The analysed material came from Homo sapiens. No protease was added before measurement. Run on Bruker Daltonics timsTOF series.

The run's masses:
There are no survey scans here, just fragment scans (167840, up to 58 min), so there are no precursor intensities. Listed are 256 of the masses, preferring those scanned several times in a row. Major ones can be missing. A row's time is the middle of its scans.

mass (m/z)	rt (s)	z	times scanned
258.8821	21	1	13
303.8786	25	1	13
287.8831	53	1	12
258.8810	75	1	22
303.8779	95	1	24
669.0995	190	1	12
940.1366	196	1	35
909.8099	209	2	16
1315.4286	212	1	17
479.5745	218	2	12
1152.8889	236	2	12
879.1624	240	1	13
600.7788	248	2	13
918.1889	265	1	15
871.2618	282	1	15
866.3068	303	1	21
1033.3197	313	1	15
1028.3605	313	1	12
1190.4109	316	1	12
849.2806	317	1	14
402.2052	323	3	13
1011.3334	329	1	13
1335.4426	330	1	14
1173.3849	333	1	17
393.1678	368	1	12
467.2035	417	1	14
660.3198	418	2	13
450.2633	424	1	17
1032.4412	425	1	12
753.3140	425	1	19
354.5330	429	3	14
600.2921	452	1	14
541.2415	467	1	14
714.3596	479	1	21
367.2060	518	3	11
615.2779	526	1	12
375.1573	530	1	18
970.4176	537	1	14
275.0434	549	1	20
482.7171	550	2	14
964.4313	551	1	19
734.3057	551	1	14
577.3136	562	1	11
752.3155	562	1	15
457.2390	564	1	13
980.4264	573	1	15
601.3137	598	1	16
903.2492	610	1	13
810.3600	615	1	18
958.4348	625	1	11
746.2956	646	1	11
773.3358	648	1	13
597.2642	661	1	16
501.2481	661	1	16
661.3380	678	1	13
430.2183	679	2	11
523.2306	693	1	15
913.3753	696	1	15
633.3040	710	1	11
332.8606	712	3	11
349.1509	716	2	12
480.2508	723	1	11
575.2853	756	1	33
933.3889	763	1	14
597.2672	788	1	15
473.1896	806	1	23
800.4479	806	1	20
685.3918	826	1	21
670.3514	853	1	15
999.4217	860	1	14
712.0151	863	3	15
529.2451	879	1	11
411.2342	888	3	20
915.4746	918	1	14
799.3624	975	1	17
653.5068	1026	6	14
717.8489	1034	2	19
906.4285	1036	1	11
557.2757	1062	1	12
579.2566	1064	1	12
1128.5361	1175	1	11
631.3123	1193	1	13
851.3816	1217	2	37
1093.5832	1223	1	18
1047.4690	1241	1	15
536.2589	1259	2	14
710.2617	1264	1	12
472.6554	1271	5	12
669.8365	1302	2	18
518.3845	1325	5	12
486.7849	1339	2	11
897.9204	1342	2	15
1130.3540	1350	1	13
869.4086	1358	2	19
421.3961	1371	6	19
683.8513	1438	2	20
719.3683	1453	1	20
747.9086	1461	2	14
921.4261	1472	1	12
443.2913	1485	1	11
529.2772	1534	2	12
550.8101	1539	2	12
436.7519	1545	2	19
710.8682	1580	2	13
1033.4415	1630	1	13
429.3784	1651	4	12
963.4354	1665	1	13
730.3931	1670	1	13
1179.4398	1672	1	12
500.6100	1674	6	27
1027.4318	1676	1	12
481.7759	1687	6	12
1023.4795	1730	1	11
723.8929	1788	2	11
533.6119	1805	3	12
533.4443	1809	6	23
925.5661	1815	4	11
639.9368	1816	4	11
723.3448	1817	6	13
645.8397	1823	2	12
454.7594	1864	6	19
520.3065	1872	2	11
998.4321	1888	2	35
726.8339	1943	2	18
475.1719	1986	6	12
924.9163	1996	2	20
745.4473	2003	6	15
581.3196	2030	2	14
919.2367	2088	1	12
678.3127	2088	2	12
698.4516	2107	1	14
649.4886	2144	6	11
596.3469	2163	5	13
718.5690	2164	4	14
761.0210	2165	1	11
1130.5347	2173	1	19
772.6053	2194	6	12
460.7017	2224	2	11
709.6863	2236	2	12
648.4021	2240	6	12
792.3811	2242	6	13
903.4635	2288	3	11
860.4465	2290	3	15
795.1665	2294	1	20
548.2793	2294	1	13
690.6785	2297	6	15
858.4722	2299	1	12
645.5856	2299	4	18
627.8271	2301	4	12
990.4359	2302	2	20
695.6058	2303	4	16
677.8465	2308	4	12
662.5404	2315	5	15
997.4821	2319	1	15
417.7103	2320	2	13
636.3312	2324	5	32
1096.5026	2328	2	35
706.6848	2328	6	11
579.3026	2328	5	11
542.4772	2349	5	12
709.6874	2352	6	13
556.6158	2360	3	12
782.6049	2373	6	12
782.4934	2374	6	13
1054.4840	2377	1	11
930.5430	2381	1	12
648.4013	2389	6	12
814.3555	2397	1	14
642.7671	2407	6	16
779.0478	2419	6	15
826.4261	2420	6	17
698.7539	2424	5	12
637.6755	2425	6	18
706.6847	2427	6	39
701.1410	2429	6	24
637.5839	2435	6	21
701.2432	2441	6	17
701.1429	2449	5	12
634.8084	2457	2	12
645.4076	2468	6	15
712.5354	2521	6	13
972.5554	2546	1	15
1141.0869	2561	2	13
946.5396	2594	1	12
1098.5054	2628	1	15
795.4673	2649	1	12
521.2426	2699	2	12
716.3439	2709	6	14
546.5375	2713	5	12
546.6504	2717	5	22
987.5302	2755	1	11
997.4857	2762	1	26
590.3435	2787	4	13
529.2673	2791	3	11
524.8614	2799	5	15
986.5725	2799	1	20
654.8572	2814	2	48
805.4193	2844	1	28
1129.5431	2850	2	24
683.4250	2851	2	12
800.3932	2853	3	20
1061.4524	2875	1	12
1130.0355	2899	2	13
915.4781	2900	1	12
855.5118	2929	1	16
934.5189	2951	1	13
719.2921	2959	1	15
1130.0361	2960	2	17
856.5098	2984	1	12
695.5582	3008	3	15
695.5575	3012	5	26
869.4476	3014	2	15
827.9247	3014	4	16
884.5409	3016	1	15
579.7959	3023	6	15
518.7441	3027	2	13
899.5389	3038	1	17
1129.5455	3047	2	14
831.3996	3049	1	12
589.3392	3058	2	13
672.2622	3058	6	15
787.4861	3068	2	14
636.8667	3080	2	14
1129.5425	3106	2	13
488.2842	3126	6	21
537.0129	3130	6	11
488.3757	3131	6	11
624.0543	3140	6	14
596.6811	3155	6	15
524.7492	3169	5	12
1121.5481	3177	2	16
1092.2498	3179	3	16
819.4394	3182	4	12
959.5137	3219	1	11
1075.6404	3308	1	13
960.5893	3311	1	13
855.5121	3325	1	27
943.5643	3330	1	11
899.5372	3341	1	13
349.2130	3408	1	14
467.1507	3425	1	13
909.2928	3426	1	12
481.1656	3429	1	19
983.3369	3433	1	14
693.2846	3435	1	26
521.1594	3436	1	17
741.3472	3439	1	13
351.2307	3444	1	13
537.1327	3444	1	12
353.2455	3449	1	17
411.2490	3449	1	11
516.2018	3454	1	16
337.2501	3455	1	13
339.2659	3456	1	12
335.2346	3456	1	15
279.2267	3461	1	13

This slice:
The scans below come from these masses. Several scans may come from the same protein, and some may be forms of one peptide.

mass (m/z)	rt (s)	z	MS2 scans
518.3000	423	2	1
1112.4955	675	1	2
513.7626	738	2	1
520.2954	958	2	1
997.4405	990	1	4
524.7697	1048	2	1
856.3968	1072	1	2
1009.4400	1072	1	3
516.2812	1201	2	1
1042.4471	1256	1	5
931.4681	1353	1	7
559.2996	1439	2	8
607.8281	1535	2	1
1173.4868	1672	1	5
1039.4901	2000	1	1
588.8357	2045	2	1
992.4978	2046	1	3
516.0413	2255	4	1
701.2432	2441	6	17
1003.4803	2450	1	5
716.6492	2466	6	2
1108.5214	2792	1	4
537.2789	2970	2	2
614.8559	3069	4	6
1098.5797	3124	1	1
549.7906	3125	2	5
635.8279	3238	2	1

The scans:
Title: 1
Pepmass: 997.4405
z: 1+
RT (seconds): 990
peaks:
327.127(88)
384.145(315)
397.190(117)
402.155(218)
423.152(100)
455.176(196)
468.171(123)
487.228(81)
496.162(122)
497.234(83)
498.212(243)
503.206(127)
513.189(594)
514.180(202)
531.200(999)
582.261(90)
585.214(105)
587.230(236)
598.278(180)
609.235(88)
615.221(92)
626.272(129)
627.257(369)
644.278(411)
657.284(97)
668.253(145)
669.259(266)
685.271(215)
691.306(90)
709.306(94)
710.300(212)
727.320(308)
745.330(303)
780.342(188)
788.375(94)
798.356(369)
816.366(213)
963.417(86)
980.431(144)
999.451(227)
Annotated peaks: b6 644.278, b8-H2O 798.356, y6 627.257, b7-H2O 727.320, b7 745.330, b8 816.366, parent-NH3 980.431, b6-H2O 626.272, a8 788.375, y6-H2O 609.235
Possible peptides:
1) QLEDGTTAY (high, 90%)
2) ETNGEITAY (very low, 5%)

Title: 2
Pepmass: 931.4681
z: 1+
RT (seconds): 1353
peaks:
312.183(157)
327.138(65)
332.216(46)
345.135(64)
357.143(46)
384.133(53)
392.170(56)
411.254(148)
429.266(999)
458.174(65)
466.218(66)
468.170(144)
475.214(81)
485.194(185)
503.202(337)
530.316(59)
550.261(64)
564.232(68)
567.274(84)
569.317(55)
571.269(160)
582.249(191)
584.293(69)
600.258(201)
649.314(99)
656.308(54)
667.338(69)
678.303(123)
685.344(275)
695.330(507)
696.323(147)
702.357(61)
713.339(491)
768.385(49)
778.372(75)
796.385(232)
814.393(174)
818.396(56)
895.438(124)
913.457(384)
Annotated peaks: y4 429.266, b7-H2O 695.330, b7 713.339, parent-H2O 913.457, b5 503.202, a7 685.344, b8-H2O 796.385, b6 600.258, b6-H2O 582.249, b5-H2O 485.194, b8 814.393, int(TPI) 312.183, y4-H2O 411.254, b7-NH3 696.323, a5 475.214, b3 345.135, y7 702.357, y5 530.316, y6-H2O 569.317, y3 332.216
Possible peptides:
1) TQDGTPITV (very high, 99%)

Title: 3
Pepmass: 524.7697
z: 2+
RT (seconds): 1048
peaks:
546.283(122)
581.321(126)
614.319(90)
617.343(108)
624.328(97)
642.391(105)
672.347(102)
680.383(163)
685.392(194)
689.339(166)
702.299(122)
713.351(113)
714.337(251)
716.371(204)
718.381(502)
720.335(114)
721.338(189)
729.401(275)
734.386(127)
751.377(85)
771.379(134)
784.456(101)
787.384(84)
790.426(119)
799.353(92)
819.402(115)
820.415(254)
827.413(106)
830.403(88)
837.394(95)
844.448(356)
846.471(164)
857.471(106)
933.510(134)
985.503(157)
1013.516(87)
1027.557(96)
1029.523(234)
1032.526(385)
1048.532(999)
Annotated peaks: parent 1048.532, y6 718.381, b8 844.448, b7 716.371, y7 846.471, y8 933.510, b5 546.283, b8-NH3 827.413, y5-NH3 614.319
Possible peptides:
1) DSKSKGLQW (very high, 99%)

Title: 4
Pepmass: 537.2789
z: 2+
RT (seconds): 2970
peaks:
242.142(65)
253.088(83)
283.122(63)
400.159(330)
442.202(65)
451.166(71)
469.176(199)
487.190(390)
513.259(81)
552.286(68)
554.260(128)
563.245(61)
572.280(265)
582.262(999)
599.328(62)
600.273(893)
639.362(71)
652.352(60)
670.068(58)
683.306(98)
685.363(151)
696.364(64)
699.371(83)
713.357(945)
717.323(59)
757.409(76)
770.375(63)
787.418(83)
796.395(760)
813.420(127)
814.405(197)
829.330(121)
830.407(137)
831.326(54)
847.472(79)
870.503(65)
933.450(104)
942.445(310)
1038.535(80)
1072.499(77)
Annotated peaks: b5-H2O 582.262, b6 713.357, b5 600.273, b7-H2O 796.395, b4 487.190, b3 400.159, a5 572.280, b4-H2O 469.176, b7 814.405, a6 685.363, b2 253.088
Possible peptides:
1) DHFSLLTQL (very high, 98%)

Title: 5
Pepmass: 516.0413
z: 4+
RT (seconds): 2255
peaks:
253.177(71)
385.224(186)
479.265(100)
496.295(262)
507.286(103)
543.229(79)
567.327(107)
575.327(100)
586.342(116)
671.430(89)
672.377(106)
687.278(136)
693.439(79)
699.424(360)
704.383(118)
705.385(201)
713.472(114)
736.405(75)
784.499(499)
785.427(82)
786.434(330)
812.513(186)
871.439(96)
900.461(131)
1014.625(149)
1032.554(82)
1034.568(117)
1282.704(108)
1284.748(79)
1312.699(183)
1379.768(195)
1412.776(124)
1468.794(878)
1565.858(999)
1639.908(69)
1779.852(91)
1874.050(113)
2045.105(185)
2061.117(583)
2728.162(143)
Annotated peaks: y13 1565.858, y12 1468.794, parent 2061.117, b4 496.295, y10 1312.699, int(PGVYVR) 672.377, b4-NH3 479.265, y9++ 575.327, y8-H2O 1032.554, b14-NH3 1639.908
Possible peptides:
1) RPNKPGVYVRVSRFVTW (high, 90%)

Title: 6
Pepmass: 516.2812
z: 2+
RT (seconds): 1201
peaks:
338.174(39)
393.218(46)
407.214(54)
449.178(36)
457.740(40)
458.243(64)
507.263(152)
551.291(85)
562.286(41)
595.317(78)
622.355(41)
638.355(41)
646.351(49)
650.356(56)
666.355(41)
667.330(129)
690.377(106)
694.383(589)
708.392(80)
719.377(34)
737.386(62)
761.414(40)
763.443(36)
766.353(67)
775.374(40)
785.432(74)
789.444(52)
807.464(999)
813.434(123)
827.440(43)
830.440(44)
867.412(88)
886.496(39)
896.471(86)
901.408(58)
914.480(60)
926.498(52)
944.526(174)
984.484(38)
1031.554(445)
Annotated peaks: y7 807.464, y6 694.383, parent 1031.554, y8 944.526, parent-H2O++ 507.263, b7 813.434, b8-H2O 896.471, b5 595.317, a7 785.432, b8 914.480, b7++ 407.214, y7-H2O 789.444, y8-H2O 926.498, b6 666.355, b8++ 457.740, b3 338.174
Possible peptides:
1) SHITRAFTV (very high, 99%)

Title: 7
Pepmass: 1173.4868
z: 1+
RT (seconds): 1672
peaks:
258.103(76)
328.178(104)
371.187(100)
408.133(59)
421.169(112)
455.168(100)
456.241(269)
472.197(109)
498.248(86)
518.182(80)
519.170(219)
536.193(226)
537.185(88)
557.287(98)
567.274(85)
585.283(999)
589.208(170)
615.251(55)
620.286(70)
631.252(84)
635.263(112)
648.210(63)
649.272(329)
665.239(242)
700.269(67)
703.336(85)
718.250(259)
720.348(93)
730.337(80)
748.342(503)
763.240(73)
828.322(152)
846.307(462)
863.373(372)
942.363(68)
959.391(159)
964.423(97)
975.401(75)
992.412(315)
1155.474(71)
Annotated peaks: b5 585.283, b6 748.342, y6 846.307, b7 863.373, b8 992.412, b4 456.241, y5 718.250, int(QEYD) 536.193, y4 589.208, y7 959.391, int(QEY) 421.169, int(IQE) 371.187, a5 557.287, a8 964.423, a6 720.348, int(EYDE) 537.185, b5-H2O 567.274, b6-H2O 730.337, int(QE) 258.103, parent-H2O 1155.474, y7-NH3 942.363, y3-H2O 408.133
Possible peptides:
1) DVIQEYDEY (very high, 99%)

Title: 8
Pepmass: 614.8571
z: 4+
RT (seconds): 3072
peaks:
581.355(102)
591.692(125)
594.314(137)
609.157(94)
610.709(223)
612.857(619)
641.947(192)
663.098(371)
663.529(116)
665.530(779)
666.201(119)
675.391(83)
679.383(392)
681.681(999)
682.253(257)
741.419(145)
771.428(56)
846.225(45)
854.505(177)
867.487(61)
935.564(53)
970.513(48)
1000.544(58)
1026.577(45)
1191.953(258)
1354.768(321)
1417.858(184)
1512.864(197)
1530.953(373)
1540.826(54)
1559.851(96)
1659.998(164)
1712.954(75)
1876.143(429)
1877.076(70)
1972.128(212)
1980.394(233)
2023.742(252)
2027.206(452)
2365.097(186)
Annotated peaks: no ion series assigned
Possible peptides: no reliable match

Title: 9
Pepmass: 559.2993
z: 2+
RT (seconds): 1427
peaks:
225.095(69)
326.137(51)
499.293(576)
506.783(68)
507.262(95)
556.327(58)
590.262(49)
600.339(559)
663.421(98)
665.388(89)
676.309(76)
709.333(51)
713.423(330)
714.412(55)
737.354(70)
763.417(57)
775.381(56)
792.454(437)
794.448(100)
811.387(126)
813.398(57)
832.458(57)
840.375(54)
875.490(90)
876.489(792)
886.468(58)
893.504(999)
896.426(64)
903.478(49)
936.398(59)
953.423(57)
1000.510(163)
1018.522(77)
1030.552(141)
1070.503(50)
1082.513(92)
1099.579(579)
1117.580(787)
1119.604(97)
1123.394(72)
Annotated peaks: y7 893.504, y7-NH3 876.489, parent 1117.580, y6 792.454, b8 1000.510, y8 1030.552, y5 663.421, y8-NH3++ 507.262, y7-H2O 875.490, b2 225.095, y8-H2O++ 506.783, b3 326.137
Possible peptides:
1) SHTEYIIRV (very high, 99%)

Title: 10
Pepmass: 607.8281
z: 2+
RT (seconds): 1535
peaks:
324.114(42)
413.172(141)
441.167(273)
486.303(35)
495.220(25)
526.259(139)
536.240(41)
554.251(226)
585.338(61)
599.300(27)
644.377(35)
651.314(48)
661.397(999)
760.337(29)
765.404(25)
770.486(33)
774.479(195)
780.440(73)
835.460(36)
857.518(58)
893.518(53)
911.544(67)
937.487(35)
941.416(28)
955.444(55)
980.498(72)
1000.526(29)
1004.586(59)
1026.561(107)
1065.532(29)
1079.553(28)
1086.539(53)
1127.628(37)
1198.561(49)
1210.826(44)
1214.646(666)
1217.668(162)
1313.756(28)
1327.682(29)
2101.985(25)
Annotated peaks: y5 661.397, parent 1214.646, b4 441.167, b5 554.251, y6 774.479, a4 413.172, a5 526.259, y8 1026.561, y7 911.544, b6 651.314, b5-H2O 536.240, y5-NH3 644.377
Possible peptides:
1) STDHIPILYR (very high, 99%)

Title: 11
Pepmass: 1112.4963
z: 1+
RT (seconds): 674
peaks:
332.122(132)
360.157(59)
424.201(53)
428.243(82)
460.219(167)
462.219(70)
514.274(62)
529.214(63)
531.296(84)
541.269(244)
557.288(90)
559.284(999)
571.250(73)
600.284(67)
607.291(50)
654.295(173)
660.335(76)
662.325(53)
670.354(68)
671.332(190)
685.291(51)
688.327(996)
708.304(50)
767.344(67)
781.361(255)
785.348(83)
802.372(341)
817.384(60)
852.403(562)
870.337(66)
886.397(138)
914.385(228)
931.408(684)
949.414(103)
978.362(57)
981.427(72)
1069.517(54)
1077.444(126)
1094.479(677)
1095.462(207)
Annotated peaks: b5 559.284, b6 688.327, b8 931.408, parent-H2O 1094.479, y7 852.403, b7 802.372, y6 781.361, b5-H2O 541.269, b8-NH3 914.385, parent-NH3 1095.462, b4 460.219, b3 332.122, a5 531.296, b7-NH3 785.348, int(EAKV) 428.243, a6 660.335, y8 981.427
Possible peptides:
1) MEAKVENEY (very high, 99%)

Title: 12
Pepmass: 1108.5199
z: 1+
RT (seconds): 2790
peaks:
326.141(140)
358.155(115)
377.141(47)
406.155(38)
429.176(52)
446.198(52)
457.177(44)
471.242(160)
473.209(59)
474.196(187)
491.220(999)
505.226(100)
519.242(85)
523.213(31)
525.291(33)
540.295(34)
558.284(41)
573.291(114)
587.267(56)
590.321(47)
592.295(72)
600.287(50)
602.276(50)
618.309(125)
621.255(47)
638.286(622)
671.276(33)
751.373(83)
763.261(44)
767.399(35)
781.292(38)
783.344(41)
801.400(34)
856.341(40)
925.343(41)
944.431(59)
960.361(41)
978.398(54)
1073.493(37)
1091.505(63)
Annotated peaks: y4 491.220, y5 638.286, y4-NH3 474.196, b4 471.242, int(PNN) 326.141, b5 618.309, b3 358.155, y6 751.373, parent-NH3 1091.505, y4-H2O 473.209, a5 590.321, y5-NH3 621.255
Possible peptides:
1) EEVIFPNNF (high, 90%)

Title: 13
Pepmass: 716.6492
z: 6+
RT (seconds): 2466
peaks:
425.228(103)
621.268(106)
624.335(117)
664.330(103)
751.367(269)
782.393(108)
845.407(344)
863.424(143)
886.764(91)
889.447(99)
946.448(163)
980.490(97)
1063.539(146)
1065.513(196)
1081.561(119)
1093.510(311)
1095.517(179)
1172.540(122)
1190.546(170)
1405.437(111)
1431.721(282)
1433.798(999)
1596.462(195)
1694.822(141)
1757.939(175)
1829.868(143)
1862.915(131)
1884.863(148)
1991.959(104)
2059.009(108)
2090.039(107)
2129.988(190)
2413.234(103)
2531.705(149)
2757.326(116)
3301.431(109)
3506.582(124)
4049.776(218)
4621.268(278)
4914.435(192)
Annotated peaks: no ion series assigned
Possible peptides: unassigned

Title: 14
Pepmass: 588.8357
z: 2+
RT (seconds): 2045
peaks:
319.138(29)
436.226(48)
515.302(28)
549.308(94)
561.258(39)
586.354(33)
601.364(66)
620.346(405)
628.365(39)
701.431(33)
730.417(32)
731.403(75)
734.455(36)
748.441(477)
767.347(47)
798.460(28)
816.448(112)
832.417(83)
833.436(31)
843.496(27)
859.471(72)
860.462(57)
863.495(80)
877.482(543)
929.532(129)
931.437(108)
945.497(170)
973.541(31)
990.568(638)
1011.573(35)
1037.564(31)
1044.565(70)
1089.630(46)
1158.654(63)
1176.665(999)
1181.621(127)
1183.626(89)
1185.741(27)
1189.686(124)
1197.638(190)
Annotated peaks: parent 1176.665, y8 990.568, y7 877.482, y6 748.441, y5 620.346, y4 549.308, y7-H2O 859.471, y7-NH3 860.462, y3 436.226, y9 1089.630, b6 628.365, y8-NH3 973.541
Possible peptides:
1) SVIEKALRNF (very high, 99%)

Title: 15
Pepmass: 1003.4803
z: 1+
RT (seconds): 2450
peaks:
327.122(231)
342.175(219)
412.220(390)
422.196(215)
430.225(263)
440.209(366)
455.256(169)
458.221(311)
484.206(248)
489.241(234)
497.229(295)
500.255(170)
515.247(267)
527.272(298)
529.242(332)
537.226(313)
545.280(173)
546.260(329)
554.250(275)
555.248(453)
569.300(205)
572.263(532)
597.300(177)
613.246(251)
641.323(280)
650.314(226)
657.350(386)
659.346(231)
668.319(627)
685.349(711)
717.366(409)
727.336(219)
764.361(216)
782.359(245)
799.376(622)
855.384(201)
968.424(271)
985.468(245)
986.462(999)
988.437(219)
Annotated peaks: parent-NH3 986.462, b7 685.349, b7-NH3 668.319, b8 799.376, b6 572.263, a7 657.350, b4-H2O 440.209, y5-NH3 529.242, y5 546.260, b4 458.221, b5-H2O 497.229, b6-H2O 554.250, b5 515.247, a4 430.225, b8-NH3 782.359, parent-H2O 985.468, y4 489.241, y6 659.346, int(NIGG) 342.175
Possible peptides:
1) ETNIGGLNW (very high, 99%)

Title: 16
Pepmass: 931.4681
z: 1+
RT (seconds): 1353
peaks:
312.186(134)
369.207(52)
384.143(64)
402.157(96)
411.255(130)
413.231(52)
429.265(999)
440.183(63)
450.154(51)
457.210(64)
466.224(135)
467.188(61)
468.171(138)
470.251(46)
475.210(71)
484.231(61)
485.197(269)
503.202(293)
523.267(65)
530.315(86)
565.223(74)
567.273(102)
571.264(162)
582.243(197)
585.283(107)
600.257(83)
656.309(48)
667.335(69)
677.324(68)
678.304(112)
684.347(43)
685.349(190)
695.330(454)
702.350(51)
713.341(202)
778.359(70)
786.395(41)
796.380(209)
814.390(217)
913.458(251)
The same precursor as scan 2 and at about the same time. Recurring here: scan 2's b5, b6, b7, b8, y4, y5 and y7.
Annotated peaks: y4 429.265, b7-H2O 695.330, b5 503.202, b5-H2O 485.197, parent-H2O 913.458, b8 814.390, b8-H2O 796.380, b7 713.341, b6-H2O 582.243, a7 685.349, int(TPI) 312.186, y4-H2O 411.255, b4 402.157, y5 530.315, b6 600.257, a5 475.210, b4-H2O 384.143, int(GTPI) 369.207, int(TPIT) 413.231, y7 702.350, y7-H2O 684.347, a8 786.395
Possible peptides:
1) TQDGTPITV (very high, 99%)

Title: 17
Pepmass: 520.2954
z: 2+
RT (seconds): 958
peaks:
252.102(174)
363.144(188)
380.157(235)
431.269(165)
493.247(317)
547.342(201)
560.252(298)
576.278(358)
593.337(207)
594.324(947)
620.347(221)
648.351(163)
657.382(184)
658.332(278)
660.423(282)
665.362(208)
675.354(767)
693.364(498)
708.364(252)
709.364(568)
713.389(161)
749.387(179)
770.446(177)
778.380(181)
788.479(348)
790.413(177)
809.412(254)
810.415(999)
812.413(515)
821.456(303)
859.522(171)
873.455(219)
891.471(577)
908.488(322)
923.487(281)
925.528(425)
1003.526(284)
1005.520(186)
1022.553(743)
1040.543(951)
Annotated peaks: b6-H2O 675.354, b8-NH3 891.471, b6 693.364, y8 925.528, b5-H2O 576.278, y7 788.479, b8 908.488, b4 493.247, b7 821.456, y6 660.423, b3 380.157, a6 665.362, y5 547.342, b3-NH3 363.144, b2 252.102
Possible peptides:
1) NHQLTVKSL (very high, 99%)

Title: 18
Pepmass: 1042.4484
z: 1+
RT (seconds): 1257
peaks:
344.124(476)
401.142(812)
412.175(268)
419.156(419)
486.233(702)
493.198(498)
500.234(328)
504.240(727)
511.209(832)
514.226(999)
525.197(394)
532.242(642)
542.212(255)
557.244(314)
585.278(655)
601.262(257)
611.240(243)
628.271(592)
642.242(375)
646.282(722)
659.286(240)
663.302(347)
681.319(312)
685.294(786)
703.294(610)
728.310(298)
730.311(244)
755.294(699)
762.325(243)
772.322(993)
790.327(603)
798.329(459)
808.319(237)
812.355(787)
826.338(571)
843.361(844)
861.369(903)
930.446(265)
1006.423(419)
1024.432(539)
Annotated peaks: b5-H2O 514.226, b8-H2O 772.322, b9 861.369, b9-H2O 843.361, y5 511.209, y8 812.355, b7-H2O 685.294, a5 504.240, b6 646.282, b5 532.242, b7 703.294, b8 790.327, b6-H2O 628.271, parent-H2O 1024.432, y5-H2O 493.198, b4 419.156, y7-H2O 663.302, y7 681.319
Possible peptides:
1) ETMGINGSAY (very high, 99%)

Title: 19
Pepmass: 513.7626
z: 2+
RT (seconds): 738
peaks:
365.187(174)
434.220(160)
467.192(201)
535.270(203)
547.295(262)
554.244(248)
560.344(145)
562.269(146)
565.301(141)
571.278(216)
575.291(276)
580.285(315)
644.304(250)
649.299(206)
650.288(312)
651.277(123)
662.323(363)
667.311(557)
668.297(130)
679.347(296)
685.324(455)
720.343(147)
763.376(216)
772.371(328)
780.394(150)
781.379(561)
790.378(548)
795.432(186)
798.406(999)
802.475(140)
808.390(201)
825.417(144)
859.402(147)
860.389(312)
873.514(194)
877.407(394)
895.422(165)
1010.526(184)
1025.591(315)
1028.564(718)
Annotated peaks: y7 798.406, y7-NH3 781.379, y6-H2O 667.311, b7-H2O 790.378, y6 685.324, b8-H2O 877.407, b6-H2O 662.323, b5-H2O 575.291, y5 571.278, int(NHSQ) 467.192, b7 808.390, int(INH) 365.187, b8 895.422, y4 434.220, y7-H2O 780.394, y6-NH3 668.297
Possible peptides:
1) EVINHSQSL (very high, 99%)

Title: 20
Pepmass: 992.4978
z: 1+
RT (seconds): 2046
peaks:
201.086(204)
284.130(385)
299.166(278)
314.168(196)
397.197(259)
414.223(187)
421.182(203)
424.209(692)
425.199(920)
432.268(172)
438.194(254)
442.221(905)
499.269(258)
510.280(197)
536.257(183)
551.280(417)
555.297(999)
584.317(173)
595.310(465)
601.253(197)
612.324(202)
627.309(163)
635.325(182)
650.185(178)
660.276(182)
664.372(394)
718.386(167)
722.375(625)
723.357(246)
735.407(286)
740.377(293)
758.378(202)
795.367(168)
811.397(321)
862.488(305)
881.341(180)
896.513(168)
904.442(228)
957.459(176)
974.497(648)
Annotated peaks: b5 555.297, b4-NH3 425.199, b4 442.221, b4-H2O 424.209, parent-H2O 974.497, b7-H2O 722.375, b6-NH3 595.310, y5 551.280, y6 664.372, b7 740.377, y7 735.407, int(IGQ) 299.166, y4 438.194, b7-NH3 723.357, int(EA) 201.086, y4-NH3 421.182, b6 612.324, int(EAL) 314.168, a4 414.223, y7-NH3 718.386
Possible peptides:
1) QEALIGQSF (very high, 99%)

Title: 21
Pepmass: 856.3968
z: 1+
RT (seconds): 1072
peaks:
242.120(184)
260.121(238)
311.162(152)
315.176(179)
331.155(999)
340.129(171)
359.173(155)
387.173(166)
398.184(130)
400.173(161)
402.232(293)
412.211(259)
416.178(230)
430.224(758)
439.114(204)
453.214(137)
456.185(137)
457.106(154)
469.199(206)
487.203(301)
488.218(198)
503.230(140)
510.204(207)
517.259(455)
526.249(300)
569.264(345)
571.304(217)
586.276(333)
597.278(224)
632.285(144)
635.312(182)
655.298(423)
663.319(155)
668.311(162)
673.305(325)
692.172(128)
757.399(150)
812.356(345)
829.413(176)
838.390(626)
Annotated peaks: b4 331.155, b5 430.224, parent-H2O 838.390, b6 517.259, b7-H2O 586.276, b8-H2O 673.305, y5 526.249, a5 402.232, b5-H2O 412.211, b3 260.121, y6 597.278, y7 668.311
Possible peptides:
1) STAAVSSSF (high, 95%)

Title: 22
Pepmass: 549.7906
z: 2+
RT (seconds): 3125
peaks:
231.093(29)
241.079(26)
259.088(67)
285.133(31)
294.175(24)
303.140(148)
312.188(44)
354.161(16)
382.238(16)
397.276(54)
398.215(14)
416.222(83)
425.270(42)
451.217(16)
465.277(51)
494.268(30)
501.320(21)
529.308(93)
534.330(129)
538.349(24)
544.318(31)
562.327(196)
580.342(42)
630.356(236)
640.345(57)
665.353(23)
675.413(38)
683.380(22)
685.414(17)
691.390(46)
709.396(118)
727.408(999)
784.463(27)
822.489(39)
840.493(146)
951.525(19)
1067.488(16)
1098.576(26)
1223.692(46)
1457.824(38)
Annotated peaks: y6 727.408, y5 630.356, int(PTLLH) 562.327, y2 303.140, y7 840.493, y6-H2O 709.396, y4 529.308, y3 416.222, b2 259.088, int(TLLH) 465.277, int(LPT) 312.188, int(LPTL) 425.270, y7-H2O 822.489, y2-H2O 285.133, a2 231.093, b2-H2O 241.079, parent 1098.576, int(LPT-H2O) 294.175, b6-H2O 665.353, y8-H2O 951.525, b4-H2O 451.217, b3-H2O 354.161, y3-H2O 398.215
Possible peptides:
1) EELPTLLHF (very high, 99%)

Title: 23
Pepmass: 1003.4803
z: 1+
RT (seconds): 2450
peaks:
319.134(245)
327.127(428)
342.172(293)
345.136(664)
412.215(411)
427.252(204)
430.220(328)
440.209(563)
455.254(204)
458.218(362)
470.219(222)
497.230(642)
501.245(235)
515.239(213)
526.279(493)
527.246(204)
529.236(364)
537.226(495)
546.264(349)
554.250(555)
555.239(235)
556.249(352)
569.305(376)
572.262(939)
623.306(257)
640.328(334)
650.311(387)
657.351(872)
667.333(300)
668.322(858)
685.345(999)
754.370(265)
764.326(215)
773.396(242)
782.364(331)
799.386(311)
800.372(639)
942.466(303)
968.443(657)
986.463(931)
Same precursor as scan 15 and at about the same time. Recurring here: that scan's b4, b5, b6, b7, b8 and y5.
Annotated peaks: b7 685.345, b6 572.262, parent-NH3 986.463, a7 657.351, b7-NH3 668.322, b3 345.136, b5-H2O 497.230, b4-H2O 440.209, b6-H2O 554.250, y5-NH3 529.236, b4 458.218, y5 546.264, b8-NH3 782.364, a4 430.220, b8 799.386, b7-H2O 667.333, int(NIGG) 342.172, y2 319.134, y7 773.396, b6-NH3 555.239, b5 515.239
Possible peptides:
1) ETNIGGLNW (very high, 99%)

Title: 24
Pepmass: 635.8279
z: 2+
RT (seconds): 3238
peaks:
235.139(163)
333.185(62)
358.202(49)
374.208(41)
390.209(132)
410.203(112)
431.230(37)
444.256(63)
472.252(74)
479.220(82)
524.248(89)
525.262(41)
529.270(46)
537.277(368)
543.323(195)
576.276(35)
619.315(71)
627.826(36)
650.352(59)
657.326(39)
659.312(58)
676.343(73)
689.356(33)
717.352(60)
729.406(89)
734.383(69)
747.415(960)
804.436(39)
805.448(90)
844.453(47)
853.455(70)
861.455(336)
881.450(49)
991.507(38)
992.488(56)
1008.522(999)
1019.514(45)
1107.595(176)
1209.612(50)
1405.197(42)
Annotated peaks: y8 1008.522, y6 747.415, y4 537.277, y7 861.455, int(PIFGK) 543.323, y9 1107.595, a2 235.139, y3 390.209, b3 410.203, b4 524.248, int(FNPI) 472.252, a7 853.455, b6 734.383, y2 333.185, b6-NH3 717.352, y5 650.352, b7 881.450, b9-NH3++ 525.262, y6++ 374.208, y8-NH3 991.507, y7++ 431.230
Possible peptides:
1) YVFNPIFGKW (very high, 99%)

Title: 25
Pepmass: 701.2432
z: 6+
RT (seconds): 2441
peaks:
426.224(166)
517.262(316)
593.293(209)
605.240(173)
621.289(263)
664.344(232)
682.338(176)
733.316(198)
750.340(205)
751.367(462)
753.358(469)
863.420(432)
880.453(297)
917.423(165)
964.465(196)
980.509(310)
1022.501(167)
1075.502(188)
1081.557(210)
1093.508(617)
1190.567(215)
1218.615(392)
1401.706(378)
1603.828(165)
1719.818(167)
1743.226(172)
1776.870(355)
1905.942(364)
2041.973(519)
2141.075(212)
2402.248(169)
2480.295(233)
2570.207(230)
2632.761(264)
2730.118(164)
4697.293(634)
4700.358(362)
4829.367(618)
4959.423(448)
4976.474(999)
Annotated peaks: no ion series assigned
Possible peptides: none found

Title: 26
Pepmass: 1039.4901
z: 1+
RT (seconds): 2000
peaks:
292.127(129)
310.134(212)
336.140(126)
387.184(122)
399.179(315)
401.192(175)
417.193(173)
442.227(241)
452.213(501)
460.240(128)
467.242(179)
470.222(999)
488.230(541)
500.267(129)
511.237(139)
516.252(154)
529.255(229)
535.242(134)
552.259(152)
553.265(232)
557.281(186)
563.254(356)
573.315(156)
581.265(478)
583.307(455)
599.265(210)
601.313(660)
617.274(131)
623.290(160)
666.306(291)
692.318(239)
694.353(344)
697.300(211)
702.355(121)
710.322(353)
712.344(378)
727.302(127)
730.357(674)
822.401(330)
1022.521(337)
Annotated peaks: b5-H2O 470.222, b7 730.357, b6 601.313, b5 488.230, b6-H2O 583.307, b7-H2O 712.344, y6 710.322, b4-H2O 399.179, int(ALEQ) 442.227, y6-H2O 692.318, y2 310.134, int(SALE) 401.192, b4 417.193, y5 623.290, a6 573.315, y4 552.259, y4-NH3 535.242, y2-H2O 292.127, a5 460.240, a7 702.355
Possible peptides:
1) DTISALEQY (very high, 98%)

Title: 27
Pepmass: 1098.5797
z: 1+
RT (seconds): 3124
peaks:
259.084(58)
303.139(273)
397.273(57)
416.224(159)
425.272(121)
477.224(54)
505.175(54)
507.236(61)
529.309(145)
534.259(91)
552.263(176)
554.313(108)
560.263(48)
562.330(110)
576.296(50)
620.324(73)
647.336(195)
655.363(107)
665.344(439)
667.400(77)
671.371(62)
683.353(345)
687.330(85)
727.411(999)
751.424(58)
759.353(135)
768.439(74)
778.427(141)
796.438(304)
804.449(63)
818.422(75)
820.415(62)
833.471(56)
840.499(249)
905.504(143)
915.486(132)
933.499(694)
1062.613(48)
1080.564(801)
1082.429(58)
Same neutral mass as scan 22, in a different charge state and at about the same time. Shared peaks include that scan's b2, y2, y3, y4, y6 and y7.
Annotated peaks: y6 727.411, parent-H2O 1080.564, b8 933.499, b6-H2O 665.344, b6 683.353, b7 796.438, y2 303.139, y7 840.499, b5-H2O 552.263, y3 416.224, y4 529.309, a8 905.504, b7-H2O 778.427, b8-H2O 915.486, int(LPTL) 425.272, int(PTLLH) 562.330, a6 655.363, a7 768.439, b2 259.084
Possible peptides:
1) EELPTLLHF (very high, 99%)

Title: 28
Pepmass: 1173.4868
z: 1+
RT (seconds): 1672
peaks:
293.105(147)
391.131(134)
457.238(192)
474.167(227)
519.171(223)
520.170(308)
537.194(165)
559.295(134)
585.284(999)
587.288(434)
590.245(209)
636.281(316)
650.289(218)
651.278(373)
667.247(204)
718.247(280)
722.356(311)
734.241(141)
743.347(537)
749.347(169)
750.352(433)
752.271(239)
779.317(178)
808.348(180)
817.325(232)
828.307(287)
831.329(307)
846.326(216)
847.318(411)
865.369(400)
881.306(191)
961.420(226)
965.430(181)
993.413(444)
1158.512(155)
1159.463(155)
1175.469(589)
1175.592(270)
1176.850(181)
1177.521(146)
The same precursor as scan 7 and at about the same time. The peaks in common include that scan's b5, y5 and y6.
Annotated peaks: b5 585.284, y6-H2O 828.307, y5 718.247, y6 846.326
Possible peptides:
1) DVIQEYDEY (high, 90%)

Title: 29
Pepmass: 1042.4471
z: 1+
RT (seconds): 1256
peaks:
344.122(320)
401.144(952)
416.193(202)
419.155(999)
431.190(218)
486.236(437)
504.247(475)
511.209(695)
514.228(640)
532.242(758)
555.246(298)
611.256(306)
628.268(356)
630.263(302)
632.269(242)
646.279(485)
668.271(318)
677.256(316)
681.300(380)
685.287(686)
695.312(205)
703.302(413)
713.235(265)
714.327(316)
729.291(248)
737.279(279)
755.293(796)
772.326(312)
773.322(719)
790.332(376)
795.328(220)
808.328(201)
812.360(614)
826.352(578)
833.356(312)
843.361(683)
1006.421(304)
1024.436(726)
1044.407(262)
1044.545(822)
Same precursor as scan 18 and at about the same time. Shared peaks include scan 18's b4, b5, b6, b7, b8, y5 and y8.
Annotated peaks: b4 419.155, b5 532.242, parent-H2O 1024.436, y5 511.209, b7-H2O 685.287, b9-H2O 843.361, b5-H2O 514.228, y8 812.360, b6 646.279, a5 504.247, b7 703.302, b8 790.332, b6-H2O 628.268, b8-H2O 772.326, y8-NH3 795.328, int(MGIN) 416.193
Possible peptides:
1) ETMGINGSAY (very high, 99%)

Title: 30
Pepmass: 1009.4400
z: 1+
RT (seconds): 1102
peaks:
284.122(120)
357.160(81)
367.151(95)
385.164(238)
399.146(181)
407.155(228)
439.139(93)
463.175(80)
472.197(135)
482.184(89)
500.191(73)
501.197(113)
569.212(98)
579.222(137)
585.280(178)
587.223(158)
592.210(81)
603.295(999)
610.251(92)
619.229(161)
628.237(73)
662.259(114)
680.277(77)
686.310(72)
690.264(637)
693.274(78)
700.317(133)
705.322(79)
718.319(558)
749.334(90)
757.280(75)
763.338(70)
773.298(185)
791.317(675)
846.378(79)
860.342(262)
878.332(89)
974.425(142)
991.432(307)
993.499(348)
Annotated peaks: y6 603.295, b7 791.317, b6 690.264, y7 718.319, parent-H2O 991.432, b8-H2O 860.342, int(PDAT) 385.164, b3 407.155, b7-H2O 773.298, int(DPDA) 399.146, y6-H2O 585.280, b5 619.229, int(PDATS) 472.197, y7-H2O 700.317, int(PDA) 284.122, b8 878.332, y8 846.378
Possible peptides:
1) YQDPDATSL (very high, 99%)

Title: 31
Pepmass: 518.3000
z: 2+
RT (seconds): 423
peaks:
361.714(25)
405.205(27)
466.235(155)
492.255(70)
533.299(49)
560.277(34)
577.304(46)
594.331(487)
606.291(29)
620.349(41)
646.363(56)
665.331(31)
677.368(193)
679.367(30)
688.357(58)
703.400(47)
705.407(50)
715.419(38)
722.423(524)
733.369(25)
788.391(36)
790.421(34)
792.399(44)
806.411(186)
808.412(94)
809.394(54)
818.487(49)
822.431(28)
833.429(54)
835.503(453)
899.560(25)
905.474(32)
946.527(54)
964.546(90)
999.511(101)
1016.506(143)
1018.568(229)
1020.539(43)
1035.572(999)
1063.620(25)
Annotated peaks: parent 1035.572, y5 722.423, y4 594.331, y6 835.503, y3 466.235, y7 964.546, y7-H2O 946.527, y6-NH3 818.487, y4-NH3 577.304, y5++ 361.714
Possible peptides:
1) AEIKKQYR (high, 95%)

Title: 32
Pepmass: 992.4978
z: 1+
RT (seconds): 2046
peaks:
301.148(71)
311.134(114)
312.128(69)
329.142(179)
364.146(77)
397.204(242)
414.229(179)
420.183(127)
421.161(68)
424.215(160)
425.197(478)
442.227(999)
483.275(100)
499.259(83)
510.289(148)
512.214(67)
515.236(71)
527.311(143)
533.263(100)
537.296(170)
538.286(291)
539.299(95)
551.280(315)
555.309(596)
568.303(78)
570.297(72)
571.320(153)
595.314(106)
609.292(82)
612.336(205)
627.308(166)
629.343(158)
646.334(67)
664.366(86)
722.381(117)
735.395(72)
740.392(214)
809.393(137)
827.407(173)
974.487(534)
The same precursor as scan 20 and at about the same time. Shared peaks include scan 20's b4, b5, b6, b7, y5, y6 and y7.
Annotated peaks: b4 442.227, b5 555.309, parent-H2O 974.487, b4-NH3 425.197, y5 551.280, b5-NH3 538.286, b7 740.392, b6 612.336, a4 414.229, b3 329.142, b8 827.407, b5-H2O 537.296, b4-H2O 424.215, a5 527.311, b8-H2O 809.393, y4-H2O 420.183, b7-H2O 722.381, b6-NH3 595.314, y5-H2O 533.263, y6 664.366, y7 735.395, a3 301.148, y4-NH3 421.161, y6-H2O 646.334
Possible peptides:
1) QEALIGQSF (very high, 99%)

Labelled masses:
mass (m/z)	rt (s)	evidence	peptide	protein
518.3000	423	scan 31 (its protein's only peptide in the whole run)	AEIKKQYR	SEC63 (rests on one peptide)
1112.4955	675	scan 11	MEAKVENEY	PIK3AP1
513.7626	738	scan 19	EVINHSQSL	DOP1B
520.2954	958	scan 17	NHQLTVKSL	DOP1B
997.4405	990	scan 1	QLEDGTTAY	ZNF143 (or a close relative)
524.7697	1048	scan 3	DSKSKGLQW	LPGAT1
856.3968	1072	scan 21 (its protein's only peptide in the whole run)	STAAVSSSF	P2RY1 (rests on one peptide)
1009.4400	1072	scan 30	YQDPDATSL	CHD1L
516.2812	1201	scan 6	SHITRAFTV	NPC1
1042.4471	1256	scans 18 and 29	ETMGINGSAY	NPC1
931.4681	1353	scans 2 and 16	TQDGTPITV	ZNF143
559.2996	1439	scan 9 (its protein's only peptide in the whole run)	SHTEYIIRV	PXK (rests on one peptide)
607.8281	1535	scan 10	STDHIPILYR	GFPT1
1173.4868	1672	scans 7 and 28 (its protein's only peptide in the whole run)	DVIQEYDEY	TRO (rests on one peptide)
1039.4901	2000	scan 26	DTISALEQY	ZNF143
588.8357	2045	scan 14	SVIEKALRNF	DOP1B
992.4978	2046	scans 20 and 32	QEALIGQSF	DOP1B
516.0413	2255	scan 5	RPNKPGVYVRVSRFVTW	PLG
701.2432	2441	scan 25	unknown	-
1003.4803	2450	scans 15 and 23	ETNIGGLNW	EMC1
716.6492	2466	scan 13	unknown	-
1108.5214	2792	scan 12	EEVIFPNNF	RBL1
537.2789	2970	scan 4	DHFSLLTQL	CNOT6L
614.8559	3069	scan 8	unknown	-
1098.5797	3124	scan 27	EELPTLLHF	PIK3AP1
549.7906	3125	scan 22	EELPTLLHF	PIK3AP1
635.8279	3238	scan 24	YVFNPIFGKW	EMC1

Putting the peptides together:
- Scans 1, 2, 16 and 26: 3 peptides of Zinc finger protein 143 (ZNF143, P52747). These scans cover residues 136-144, 179-187 and 527-535 of its 638 residues. 1 of the peptides could also come from a close relative.
- Scans 6, 18 and 29: 2 peptides of NPC intracellular cholesterol transporter 1 (NPC1, O15118). These scans cover residues 1067-1076 and 1169-1177 of its 1278 residues.
- Scans 11, 22 and 27: 2 peptides of Phosphoinositide 3-kinase adapter protein 1 (PIK3AP1, Q6ZUJ8). These scans cover residues 222-230 and 334-342 of its 805 residues.
- Scans 14, 17, 19, 20 and 32: 4 peptides of Protein DOP1B (DOP1B, Q9Y3R5). These scans cover residues 19-28, 223-231, 819-827 and 1286-1294 of its 2298 residues.
- Scans 15, 23 and 24: 2 peptides of ER membrane protein complex subunit 1 (EMC1, Q8N766). These scans cover residues 111-119 and 602-611 of its 993 residues.